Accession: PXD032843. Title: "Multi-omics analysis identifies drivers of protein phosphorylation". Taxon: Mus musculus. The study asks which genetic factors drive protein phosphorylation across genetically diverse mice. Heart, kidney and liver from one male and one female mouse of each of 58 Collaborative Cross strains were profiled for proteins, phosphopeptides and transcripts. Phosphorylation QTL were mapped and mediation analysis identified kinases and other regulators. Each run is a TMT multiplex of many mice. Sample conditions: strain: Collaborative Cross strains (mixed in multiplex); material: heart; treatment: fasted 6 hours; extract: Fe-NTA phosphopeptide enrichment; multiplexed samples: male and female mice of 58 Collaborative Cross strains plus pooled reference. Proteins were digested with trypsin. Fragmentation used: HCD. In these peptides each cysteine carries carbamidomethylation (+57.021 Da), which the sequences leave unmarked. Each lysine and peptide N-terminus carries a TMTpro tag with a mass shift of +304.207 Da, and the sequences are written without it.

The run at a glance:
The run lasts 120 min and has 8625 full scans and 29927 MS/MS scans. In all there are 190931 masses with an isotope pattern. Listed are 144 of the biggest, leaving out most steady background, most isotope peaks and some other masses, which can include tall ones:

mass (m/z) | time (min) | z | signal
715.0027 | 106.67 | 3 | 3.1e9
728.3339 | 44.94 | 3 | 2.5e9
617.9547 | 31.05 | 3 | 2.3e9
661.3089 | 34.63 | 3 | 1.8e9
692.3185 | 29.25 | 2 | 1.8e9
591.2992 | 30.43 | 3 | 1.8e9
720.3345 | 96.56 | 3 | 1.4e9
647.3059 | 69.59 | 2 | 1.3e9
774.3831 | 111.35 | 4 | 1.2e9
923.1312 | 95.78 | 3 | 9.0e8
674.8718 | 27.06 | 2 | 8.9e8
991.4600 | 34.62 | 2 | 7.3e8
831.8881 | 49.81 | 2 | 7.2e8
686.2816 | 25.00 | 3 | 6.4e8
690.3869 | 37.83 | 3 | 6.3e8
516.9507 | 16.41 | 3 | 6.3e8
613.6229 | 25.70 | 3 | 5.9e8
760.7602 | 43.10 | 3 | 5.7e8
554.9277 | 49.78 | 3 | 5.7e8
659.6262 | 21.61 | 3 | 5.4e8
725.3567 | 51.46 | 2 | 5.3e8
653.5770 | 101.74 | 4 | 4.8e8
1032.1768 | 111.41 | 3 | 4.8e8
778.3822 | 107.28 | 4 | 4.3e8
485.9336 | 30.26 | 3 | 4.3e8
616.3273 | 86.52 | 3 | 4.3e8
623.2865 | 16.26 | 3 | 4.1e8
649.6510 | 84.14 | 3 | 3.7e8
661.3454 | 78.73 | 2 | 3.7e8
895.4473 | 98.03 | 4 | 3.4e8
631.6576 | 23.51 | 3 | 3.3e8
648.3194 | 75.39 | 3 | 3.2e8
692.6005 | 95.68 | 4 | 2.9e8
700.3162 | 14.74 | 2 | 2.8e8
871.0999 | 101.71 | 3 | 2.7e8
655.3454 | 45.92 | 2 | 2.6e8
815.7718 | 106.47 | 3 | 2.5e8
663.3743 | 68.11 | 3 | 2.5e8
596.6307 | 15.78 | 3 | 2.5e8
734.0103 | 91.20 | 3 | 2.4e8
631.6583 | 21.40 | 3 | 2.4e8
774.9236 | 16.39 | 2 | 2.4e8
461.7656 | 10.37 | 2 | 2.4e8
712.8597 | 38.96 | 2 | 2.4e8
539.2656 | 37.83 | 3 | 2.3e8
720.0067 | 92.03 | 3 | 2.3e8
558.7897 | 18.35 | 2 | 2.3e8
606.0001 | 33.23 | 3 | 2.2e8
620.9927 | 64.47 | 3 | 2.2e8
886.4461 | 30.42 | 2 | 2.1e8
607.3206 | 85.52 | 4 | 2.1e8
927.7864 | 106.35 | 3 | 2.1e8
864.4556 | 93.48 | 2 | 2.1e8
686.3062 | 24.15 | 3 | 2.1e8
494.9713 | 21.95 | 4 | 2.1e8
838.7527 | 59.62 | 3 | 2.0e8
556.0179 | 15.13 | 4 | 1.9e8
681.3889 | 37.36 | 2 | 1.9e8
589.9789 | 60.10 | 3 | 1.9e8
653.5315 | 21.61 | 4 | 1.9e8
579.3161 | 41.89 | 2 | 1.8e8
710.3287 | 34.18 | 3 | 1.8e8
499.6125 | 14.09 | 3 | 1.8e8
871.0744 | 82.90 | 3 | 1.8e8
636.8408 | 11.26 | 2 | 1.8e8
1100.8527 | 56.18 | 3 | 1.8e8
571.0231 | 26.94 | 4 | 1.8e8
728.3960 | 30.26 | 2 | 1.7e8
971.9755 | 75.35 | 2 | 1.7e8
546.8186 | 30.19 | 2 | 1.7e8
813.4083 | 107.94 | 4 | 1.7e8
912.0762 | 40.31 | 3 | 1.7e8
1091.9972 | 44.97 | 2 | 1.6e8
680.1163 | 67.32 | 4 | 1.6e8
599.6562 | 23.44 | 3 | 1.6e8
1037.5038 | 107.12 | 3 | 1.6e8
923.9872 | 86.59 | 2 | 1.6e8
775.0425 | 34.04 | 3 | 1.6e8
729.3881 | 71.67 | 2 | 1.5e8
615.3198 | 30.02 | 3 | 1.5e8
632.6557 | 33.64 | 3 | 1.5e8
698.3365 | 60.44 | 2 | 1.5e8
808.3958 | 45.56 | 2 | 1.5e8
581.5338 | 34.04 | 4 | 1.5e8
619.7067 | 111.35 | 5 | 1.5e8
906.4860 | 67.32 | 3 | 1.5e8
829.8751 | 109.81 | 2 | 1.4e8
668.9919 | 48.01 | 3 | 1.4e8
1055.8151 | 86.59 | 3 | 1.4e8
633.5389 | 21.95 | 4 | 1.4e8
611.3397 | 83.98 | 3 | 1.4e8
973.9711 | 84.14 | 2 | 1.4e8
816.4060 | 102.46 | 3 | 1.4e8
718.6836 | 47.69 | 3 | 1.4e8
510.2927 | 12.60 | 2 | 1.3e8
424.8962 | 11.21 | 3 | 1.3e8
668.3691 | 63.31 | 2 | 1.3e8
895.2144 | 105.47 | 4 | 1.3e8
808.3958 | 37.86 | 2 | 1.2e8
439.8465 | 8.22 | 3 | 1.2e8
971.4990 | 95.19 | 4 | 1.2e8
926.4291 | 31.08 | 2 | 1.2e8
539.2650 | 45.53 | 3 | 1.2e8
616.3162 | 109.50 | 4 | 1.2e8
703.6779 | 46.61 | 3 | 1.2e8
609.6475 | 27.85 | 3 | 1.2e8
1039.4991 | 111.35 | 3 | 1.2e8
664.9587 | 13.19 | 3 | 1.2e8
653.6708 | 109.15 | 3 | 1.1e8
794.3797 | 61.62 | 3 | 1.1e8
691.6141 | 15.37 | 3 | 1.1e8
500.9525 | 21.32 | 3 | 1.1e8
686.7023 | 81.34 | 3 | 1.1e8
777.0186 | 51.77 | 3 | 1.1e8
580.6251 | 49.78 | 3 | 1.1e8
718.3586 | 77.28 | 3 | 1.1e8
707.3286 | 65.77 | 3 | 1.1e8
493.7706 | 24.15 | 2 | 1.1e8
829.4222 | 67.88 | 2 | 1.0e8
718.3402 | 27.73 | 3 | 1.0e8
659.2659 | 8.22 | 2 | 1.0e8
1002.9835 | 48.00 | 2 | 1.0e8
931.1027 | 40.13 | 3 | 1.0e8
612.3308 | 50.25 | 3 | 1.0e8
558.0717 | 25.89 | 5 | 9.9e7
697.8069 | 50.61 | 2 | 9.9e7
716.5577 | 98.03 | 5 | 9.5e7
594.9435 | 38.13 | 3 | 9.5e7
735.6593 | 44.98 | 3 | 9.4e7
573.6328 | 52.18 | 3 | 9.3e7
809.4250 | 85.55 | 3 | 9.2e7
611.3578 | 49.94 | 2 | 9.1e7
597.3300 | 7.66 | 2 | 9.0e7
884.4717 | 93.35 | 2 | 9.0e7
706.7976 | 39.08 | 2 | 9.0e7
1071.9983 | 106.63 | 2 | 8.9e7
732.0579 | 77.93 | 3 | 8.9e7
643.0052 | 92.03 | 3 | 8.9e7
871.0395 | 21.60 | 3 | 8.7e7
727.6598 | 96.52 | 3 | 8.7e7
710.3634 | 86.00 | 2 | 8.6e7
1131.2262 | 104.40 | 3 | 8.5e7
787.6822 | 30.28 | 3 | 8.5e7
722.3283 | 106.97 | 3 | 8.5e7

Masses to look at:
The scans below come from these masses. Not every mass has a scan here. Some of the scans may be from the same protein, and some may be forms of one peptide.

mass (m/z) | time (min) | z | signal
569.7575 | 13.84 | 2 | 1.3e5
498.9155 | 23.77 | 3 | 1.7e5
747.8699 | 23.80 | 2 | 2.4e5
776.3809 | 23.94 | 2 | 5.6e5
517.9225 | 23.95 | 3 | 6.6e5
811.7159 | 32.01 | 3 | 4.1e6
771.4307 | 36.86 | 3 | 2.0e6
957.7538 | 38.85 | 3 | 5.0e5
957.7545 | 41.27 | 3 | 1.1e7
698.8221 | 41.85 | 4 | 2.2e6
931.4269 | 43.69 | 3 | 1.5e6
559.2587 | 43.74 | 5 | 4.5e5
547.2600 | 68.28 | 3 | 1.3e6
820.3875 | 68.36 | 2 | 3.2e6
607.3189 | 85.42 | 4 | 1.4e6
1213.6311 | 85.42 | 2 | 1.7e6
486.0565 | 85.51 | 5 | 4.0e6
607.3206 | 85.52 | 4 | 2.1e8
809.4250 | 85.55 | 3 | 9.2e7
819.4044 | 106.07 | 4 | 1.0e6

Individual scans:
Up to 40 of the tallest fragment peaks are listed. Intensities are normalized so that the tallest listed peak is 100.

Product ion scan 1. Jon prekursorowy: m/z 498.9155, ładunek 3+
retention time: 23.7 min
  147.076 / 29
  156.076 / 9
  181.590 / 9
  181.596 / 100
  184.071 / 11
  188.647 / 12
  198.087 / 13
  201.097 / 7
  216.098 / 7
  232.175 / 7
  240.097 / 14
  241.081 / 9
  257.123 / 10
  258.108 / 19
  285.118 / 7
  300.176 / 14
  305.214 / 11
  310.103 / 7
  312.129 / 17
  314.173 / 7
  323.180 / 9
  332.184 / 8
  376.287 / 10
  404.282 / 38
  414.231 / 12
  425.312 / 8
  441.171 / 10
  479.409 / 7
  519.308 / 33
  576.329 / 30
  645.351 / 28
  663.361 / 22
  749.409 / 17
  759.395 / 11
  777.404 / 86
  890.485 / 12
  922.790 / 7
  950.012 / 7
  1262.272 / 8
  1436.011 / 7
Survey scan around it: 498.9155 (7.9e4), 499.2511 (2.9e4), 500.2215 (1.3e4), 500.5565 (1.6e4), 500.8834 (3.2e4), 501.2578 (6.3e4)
Candidate sequences: {"VDGSNLEGGSQQ": "99%"}
Fragment matches:
  147.08 y1+
  198.09 int SQ-H2O
  216.10 int SQ
  257.12 y2-H2O+
  258.11 y2-NH3+
  305.21 cleaved tag
  376.29 a1+
  404.28 b1+
  519.31 b2+
  576.33 b3+
  645.35 b4-H2O+
  663.36 b4+
  749.41 a5+
  759.40 b5-H2O+
  777.40 b5+
  890.49 b6+

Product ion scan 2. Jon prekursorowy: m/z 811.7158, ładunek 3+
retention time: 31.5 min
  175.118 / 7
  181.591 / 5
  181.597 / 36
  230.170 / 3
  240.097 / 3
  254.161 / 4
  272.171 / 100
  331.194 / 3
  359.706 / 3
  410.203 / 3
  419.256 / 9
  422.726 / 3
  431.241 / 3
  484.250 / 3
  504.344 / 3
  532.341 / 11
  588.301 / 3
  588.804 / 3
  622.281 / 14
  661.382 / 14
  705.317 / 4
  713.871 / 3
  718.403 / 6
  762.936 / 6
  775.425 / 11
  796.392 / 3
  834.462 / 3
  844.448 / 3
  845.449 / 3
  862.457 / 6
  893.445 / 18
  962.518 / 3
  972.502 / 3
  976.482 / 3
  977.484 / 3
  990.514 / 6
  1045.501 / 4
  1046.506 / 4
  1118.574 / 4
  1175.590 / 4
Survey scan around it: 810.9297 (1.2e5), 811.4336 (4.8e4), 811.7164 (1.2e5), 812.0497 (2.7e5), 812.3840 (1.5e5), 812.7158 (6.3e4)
Candidate sequences: {"NLEGGSQQGPST(+79.97)PPNTPDPR": "85%", "NLEGGSQQGPS(+79.97)TPPNTPDPR": "10%"}
Fragment matches under the best match:
  175.12 y1+
  254.16 y2-H2O+
  272.17 y2+
  410.20 int PPNT
  419.26 b1+
  484.25 y4+
  504.34 a2+
  532.34 b2+
  622.28 int PPNTPD
  661.38 b3+
  718.40 b4+
  775.43 b5+
  796.39 y7+
  834.46 a6+
  844.45 b6-H2O+
  845.45 b6-H2O+ isotope
  862.46 b6+
  893.45 y8+
  962.52 a7+
  972.50 b7-H2O+
  976.48 y9-H3PO4+
  977.48 y9-H3PO4+ isotope
  990.51 b7+
  1118.57 b8+
  1175.59 b9+

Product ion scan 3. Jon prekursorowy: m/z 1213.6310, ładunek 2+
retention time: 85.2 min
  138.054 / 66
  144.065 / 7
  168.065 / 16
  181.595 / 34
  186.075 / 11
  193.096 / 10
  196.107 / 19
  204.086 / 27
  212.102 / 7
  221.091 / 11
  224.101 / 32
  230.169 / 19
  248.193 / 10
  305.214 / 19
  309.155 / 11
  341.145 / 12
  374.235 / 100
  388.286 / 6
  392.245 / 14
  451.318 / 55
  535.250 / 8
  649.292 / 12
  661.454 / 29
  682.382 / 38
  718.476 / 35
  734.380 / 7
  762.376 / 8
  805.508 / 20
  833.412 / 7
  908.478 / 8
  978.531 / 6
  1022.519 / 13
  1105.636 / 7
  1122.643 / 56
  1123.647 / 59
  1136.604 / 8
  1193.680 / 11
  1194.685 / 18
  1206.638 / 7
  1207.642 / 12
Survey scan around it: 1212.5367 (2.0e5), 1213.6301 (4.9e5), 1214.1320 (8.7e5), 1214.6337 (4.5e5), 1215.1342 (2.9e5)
Candidate sequences: {"S(+79.97)PPNPENIAPGYSGPLK": "99%"}
Fragment matches:
  305.21 cleaved tag
  309.16 int PPN
  341.15 int NPE
  451.32 y1+
  535.25 int PPNPE
  649.29 int PPNPEN
  661.45 y3+
  682.38 b4-H3PO4+
  718.48 y4+
  805.51 y5+
  908.48 b6-H3PO4+
  1022.52 b7-H3PO4+
  1122.64 y8+
  1123.65 y8+ isotope
  1193.68 y9+
  1206.64 b9-H3PO4+

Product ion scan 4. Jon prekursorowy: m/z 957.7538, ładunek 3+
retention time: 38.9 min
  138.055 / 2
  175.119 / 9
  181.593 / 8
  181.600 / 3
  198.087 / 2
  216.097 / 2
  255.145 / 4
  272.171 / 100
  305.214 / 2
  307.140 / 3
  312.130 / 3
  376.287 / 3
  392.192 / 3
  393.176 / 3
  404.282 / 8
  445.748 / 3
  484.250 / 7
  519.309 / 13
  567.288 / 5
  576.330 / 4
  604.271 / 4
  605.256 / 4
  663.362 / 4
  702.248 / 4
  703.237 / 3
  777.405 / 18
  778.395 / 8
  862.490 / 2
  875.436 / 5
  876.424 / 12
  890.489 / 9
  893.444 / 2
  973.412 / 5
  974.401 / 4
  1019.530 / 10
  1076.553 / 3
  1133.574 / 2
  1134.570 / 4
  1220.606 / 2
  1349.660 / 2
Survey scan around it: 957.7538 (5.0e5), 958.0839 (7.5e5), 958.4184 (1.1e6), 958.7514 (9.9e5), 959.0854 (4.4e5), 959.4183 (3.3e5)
Relative to scan 2, this peptide measures about 438.11 Da heavier. Recurring here: that scan's y1+, y2+ and y4+.
Candidate sequences: {"VDGSNLEGGSQQGPST(+79.97)PPNT(+79.97)PDPR": "70%", "VDGSNLEGGSQQGPS(+79.97)TPPNT(+79.97)PDPR": "25%"}
Fragment matches under the best match:
  175.12 y1+
  198.09 int SQ-H2O
  216.10 int SQ
  255.15 y2-NH3+
  272.17 y2+
  305.21 cleaved tag
  376.29 a1+
  404.28 b1+
  484.25 y4+
  519.31 b2+
  567.29 y5-H3PO4+
  576.33 b3+
  663.36 b4+
  702.25 int PPNT(+79.97)PD
  777.41 b5+
  862.49 a6+
  875.44 y8-H3PO4+
  890.49 b6+
  973.41 y8+
  1019.53 b7+
  1076.55 b8+
  1133.57 b9+
  1220.61 b10+

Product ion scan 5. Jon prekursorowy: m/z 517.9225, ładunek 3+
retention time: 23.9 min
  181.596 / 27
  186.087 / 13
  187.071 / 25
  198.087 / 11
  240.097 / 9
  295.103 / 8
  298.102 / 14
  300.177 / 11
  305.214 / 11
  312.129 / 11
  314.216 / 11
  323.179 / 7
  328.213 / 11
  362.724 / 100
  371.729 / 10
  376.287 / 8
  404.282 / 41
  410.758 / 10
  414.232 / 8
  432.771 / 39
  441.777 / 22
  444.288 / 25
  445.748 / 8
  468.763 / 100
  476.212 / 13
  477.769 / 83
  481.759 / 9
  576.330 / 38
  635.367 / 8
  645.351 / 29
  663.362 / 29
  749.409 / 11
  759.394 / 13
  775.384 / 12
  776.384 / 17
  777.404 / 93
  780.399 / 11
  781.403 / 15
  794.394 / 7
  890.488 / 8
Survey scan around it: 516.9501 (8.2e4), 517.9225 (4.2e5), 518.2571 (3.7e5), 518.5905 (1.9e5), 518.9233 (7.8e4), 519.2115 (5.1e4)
Against scan 1, the neutral mass is about 57.02 Da heavier. The peaks in common include that scan's b1+, b3+, b4+, b5+ and b6+.
Candidate sequences: {"VDGSNLEGGSQQG": "99%"}
Fragment matches:
  186.09 y2-H2O+
  187.07 y2-NH3+
  305.21 cleaved tag
  376.29 a1+
  404.28 b1+
  476.21 y5+
  576.33 b3+
  635.37 a4+
  645.35 b4-H2O+
  663.36 b4+
  749.41 a5+
  759.39 b5-H2O+
  776.38 prec++
  777.40 b5+
  890.49 b6+

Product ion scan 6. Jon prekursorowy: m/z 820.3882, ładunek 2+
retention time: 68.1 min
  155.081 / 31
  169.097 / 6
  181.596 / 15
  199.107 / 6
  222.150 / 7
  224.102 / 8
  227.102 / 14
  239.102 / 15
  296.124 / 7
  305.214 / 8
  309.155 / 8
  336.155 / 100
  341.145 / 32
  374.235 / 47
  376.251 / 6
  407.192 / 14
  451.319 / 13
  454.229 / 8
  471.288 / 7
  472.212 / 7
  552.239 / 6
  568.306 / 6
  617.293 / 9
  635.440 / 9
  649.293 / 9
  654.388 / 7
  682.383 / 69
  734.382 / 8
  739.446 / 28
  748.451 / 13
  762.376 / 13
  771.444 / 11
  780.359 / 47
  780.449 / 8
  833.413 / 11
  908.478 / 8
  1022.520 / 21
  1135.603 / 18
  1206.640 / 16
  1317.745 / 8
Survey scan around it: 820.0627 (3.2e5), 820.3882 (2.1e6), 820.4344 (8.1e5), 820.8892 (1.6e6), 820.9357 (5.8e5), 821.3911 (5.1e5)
Candidate sequences: {"S(+79.97)PPNPENIAPGY": "99%"}
Fragment matches:
  155.08 int PG
  169.10 int AP
  199.11 int PE-CO
  227.10 int PE
  239.10 y2+
  305.21 cleaved tag
  309.16 int PPN
  336.16 y3+
  341.15 int NPE
  407.19 y4+
  454.23 int PENI
  471.29 b2-H3PO4+
  472.21 b1+
  552.24 int PNPEN
  617.29 y6-NH3+
  649.29 int PPNPEN
  682.38 b4-H3PO4+
  780.36 b4+
  908.48 b6-H3PO4+
  1022.52 b7-H3PO4+
  1135.60 b8-H3PO4+
  1206.64 b9-H3PO4+

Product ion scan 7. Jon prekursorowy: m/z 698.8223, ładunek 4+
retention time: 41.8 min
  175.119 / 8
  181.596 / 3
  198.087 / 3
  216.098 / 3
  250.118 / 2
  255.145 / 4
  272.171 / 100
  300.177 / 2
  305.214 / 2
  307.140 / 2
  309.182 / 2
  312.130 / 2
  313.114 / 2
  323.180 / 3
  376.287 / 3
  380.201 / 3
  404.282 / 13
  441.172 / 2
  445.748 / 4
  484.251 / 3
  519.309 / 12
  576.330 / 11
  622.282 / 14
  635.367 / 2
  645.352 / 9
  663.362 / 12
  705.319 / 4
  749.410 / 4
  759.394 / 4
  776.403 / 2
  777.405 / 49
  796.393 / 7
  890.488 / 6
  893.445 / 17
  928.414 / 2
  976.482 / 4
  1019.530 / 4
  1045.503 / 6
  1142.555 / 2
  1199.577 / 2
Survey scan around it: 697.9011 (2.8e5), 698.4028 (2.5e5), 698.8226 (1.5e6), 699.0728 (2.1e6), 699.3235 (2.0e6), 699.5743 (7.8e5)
Candidate sequences: {"VDGSNLEGGSQQGPST(+79.97)PPNTPDPR at M+1": "60%", "VDGSNLEGGSQ(+0.98)QGPS(+79.97)TPPNTPDPR": "10%", "VDGSNLEGGSQQ(+0.98)GPS(+79.97)TPPNTPDPR": "10%"}
Fragment matches under the best match:
  175.12 y1+
  198.09 int SQ-H2O
  216.10 int SQ
  255.15 y2-NH3+
  272.17 y2+
  305.21 cleaved tag
  376.29 a1+
  404.28 b1+
  484.25 y4+
  519.31 b2+
  576.33 b3+
  622.28 int PPNTPD
  635.37 a4+
  645.35 b4-H2O+
  663.36 b4+
  749.41 a5+
  759.39 b5-H2O+
  777.41 b5+
  796.39 y7+
  890.49 b6+
  893.45 y8+
  976.48 y9-H3PO4+
  1019.53 b7+

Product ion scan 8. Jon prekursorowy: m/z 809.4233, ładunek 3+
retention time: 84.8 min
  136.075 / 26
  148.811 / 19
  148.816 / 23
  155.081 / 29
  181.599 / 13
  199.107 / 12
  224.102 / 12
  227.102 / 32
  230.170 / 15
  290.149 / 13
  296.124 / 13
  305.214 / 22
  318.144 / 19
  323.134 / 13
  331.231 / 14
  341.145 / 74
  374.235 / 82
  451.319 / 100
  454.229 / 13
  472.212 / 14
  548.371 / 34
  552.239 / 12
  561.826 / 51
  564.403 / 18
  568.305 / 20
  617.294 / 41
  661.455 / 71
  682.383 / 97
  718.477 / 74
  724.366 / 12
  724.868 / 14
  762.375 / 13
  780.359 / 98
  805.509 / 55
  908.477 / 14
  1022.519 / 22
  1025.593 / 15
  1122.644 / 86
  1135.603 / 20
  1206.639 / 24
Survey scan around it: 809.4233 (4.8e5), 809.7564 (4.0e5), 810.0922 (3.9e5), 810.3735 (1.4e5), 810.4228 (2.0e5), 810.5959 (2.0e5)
Same neutral mass as scan 3, at another charge and at about the same time. Shared peaks include that scan's y1+, y3+, y4+, y5+ and y8+.
Candidate sequences: {"S(+79.97)PPNPENIAPGYSGPLK": "99%"}
Fragment matches:
  136.08 immonium Y
  155.08 int PG
  199.11 int PE-CO
  227.10 int PE
  305.21 cleaved tag
  318.14 int PGY
  323.13 int NPE-H2O
  331.23 y3++
  341.15 int NPE
  451.32 y1+
  454.23 int PENI
  472.21 b1+
  552.24 int PNPEN
  561.83 y8++
  564.40 y2+
  661.46 y3+
  682.38 b4-H3PO4+
  718.48 y4+
  780.36 b4+
  805.51 y5+
  908.48 b6-H3PO4+
  1022.52 b7-H3PO4+
  1025.59 y7+
  1122.64 y8+
  1135.60 b8-H3PO4+
  1206.64 b9-H3PO4+

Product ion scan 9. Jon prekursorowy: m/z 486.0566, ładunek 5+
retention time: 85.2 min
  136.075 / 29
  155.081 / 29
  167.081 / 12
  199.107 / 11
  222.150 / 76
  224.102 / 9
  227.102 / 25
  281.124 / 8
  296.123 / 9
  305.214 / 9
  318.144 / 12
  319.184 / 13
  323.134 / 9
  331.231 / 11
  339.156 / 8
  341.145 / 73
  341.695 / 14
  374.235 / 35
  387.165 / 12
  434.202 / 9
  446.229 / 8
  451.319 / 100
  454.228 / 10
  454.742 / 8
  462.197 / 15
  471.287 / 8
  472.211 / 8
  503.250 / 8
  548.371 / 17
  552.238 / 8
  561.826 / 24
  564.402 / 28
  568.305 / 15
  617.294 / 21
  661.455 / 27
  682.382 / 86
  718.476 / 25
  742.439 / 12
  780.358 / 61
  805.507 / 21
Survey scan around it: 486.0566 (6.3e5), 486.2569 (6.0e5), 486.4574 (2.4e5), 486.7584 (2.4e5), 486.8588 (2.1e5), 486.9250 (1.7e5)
The same neutral mass as scan 3, at another charge and at about the same time. The peaks in common include scan 3's y1+, y3+, y4+ and y5+.
Candidate sequences: {"S(+79.97)PPNPENIAPGYSGPLK": "99%"}
Fragment matches:
  136.08 immonium Y
  155.08 int PG
  199.11 int PE-CO
  227.10 int PE
  305.21 cleaved tag
  318.14 int PGY
  323.13 int NPE-H2O
  331.23 y3++
  341.15 int NPE
  451.32 y1+
  454.23 int PENI
  462.20 int PGYSG
  471.29 b2-H3PO4+
  472.21 b1+
  552.24 int PNPEN
  561.83 y8++
  564.40 y2+
  661.46 y3+
  682.38 b4-H3PO4+
  718.48 y4+
  780.36 b4+
  805.51 y5+

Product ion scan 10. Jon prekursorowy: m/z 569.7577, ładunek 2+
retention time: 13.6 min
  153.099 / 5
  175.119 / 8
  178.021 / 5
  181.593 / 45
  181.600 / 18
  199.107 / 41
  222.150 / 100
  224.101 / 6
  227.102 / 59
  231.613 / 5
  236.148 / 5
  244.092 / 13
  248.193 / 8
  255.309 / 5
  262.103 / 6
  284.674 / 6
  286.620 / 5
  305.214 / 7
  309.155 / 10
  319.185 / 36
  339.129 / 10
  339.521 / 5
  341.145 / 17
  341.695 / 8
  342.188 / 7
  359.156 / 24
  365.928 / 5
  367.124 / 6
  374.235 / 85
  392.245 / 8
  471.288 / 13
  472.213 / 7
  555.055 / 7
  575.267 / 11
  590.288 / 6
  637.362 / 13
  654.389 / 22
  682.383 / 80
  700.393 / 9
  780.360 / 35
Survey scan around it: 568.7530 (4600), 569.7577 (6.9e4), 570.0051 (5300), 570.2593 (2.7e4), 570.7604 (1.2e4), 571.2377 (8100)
Candidate sequences: {"S(+79.97)PPNPEN": "99%"}
Fragment matches:
  244.09 y2-H2O+
  262.10 y2+
  305.21 cleaved tag
  309.16 int PPN
  341.15 y3-H2O+
  359.16 y3+
  471.29 b2-H3PO4+
  472.21 b1+
  682.38 b4-H3PO4+
  780.36 b4+

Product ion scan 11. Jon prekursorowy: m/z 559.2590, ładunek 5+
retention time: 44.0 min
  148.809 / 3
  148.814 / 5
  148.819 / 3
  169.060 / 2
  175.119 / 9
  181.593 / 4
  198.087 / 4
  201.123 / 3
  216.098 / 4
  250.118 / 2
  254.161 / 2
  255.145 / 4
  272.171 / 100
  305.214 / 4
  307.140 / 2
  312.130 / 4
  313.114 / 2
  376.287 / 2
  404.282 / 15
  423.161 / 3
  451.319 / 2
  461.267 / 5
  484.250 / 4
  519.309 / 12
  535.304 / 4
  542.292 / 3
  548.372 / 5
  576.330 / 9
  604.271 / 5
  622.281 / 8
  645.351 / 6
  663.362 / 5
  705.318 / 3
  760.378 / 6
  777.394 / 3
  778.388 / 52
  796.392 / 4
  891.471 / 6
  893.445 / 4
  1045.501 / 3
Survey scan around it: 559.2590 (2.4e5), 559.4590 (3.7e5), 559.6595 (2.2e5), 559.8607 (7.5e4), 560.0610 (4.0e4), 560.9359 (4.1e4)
Against scan 2, this peptide measures about 359.13 Da heavier. The peaks in common include scan 2's y1+, y2+, y4+, y7+ and y8+. Shifted by that mass: that scan's b1+ to 778.39 (b5+ here), b2+ to 891.47 (b6+ here).
Candidate sequences: {"VDGSN(+0.98)LEGGS(+79.97)QQGPSTPPNTPDPR": "90%"}
Fragment matches:
  175.12 y1+
  198.09 int NT-H2O
  216.10 int NT
  254.16 y2-H2O+
  255.15 y2-NH3+
  272.17 y2+
  305.21 cleaved tag
  376.29 a1+
  404.28 b1+
  484.25 y4+
  519.31 b2+
  576.33 b3+
  622.28 int PPNTPD
  645.35 b4-H2O+
  663.36 b4+
  760.38 b5-H2O+
  778.39 b5+
  796.39 y7+
  891.47 b6+
  893.45 y8+

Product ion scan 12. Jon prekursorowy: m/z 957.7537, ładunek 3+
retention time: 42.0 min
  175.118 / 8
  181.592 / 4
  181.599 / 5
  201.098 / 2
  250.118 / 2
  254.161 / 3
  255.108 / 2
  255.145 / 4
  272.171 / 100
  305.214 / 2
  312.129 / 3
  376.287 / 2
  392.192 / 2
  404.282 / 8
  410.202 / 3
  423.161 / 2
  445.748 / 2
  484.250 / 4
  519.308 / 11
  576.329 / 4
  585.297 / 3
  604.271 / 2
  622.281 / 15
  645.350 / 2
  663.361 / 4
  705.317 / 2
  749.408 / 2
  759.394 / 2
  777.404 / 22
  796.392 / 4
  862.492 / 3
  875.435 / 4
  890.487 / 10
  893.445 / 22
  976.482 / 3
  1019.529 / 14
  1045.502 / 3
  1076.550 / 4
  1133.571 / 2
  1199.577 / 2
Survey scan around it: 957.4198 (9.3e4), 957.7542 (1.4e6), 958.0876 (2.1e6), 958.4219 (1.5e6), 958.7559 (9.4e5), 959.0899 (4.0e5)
Candidate sequences: {"VDGSNLEGGSQQGPS(+79.97)T(+79.97)PPNTPDPR": "50%", "VDGSNLEGGS(+79.97)QQGPST(+79.97)PPNTPDPR": "45%"}
Fragment matches under the best match:
  175.12 y1+
  254.16 y2-H2O+
  255.15 y2-NH3+
  272.17 y2+
  305.21 cleaved tag
  376.29 a1+
  404.28 b1+
  410.20 int PPNT
  484.25 y4+
  519.31 b2+
  576.33 b3+
  585.30 y5+
  622.28 int PPNTPD
  645.35 b4-H2O+
  663.36 b4+
  749.41 a5+
  759.39 b5-H2O+
  777.40 b5+
  796.39 y7+
  862.49 a6+
  875.44 y8-H2O+
  890.49 b6+
  893.45 y8+
  976.48 y9-H3PO4+
  1019.53 b7+
  1076.55 b8+
  1133.57 b9+

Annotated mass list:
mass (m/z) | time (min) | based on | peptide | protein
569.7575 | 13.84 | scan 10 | S(+79.97)PPNPEN | Myoz2
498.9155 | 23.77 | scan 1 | VDGSNLEGGSQQ | Myoz2
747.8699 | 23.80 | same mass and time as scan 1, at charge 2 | VDGSNLEGGSQQ | Myoz2
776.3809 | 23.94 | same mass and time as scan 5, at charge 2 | VDGSNLEGGSQQG | Myoz2
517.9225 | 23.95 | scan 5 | VDGSNLEGGSQQG | Myoz2
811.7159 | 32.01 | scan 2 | NLEGGSQQGPST(+79.97)PPNTPDPR (site uncertain) | Myoz2
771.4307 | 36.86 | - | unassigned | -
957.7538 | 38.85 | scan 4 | VDGSNLEGGSQQGPST(+79.97)PPNT(+79.97)PDPR (site uncertain) | Myoz2
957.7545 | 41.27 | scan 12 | VDGSNLEGGSQQGPS(+79.97)T(+79.97)PPNTPDPR (site uncertain) | Myoz2
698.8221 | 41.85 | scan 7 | VDGSNLEGGSQQGPST(+79.97)PPNTPDPR at M+1 (modification uncertain) | Myoz2
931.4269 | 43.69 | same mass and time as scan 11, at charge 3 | VDGSN(+0.98)LEGGS(+79.97)QQGPSTPPNTPDPR | Myoz2
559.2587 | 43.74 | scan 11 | VDGSN(+0.98)LEGGS(+79.97)QQGPSTPPNTPDPR | Myoz2
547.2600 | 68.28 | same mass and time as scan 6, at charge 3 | S(+79.97)PPNPENIAPGY | Myoz2
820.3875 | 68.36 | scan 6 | S(+79.97)PPNPENIAPGY | Myoz2
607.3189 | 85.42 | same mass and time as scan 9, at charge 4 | S(+79.97)PPNPENIAPGYSGPLK | Myoz2
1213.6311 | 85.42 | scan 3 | S(+79.97)PPNPENIAPGYSGPLK | Myoz2
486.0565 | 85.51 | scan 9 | S(+79.97)PPNPENIAPGYSGPLK | Myoz2
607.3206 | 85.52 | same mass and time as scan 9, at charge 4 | S(+79.97)PPNPENIAPGYSGPLK | Myoz2
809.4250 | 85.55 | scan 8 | S(+79.97)PPNPENIAPGYSGPLK | Myoz2
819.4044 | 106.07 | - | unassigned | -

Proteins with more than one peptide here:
- Scans 1, 2, 3, 4, 5, 6, 7, 8, 9, 10, 11 and 12: 7 peptides of Myozenin-2 (Myoz2, Q9JJW5). These scans cover residues 92-132 of its 264 residues.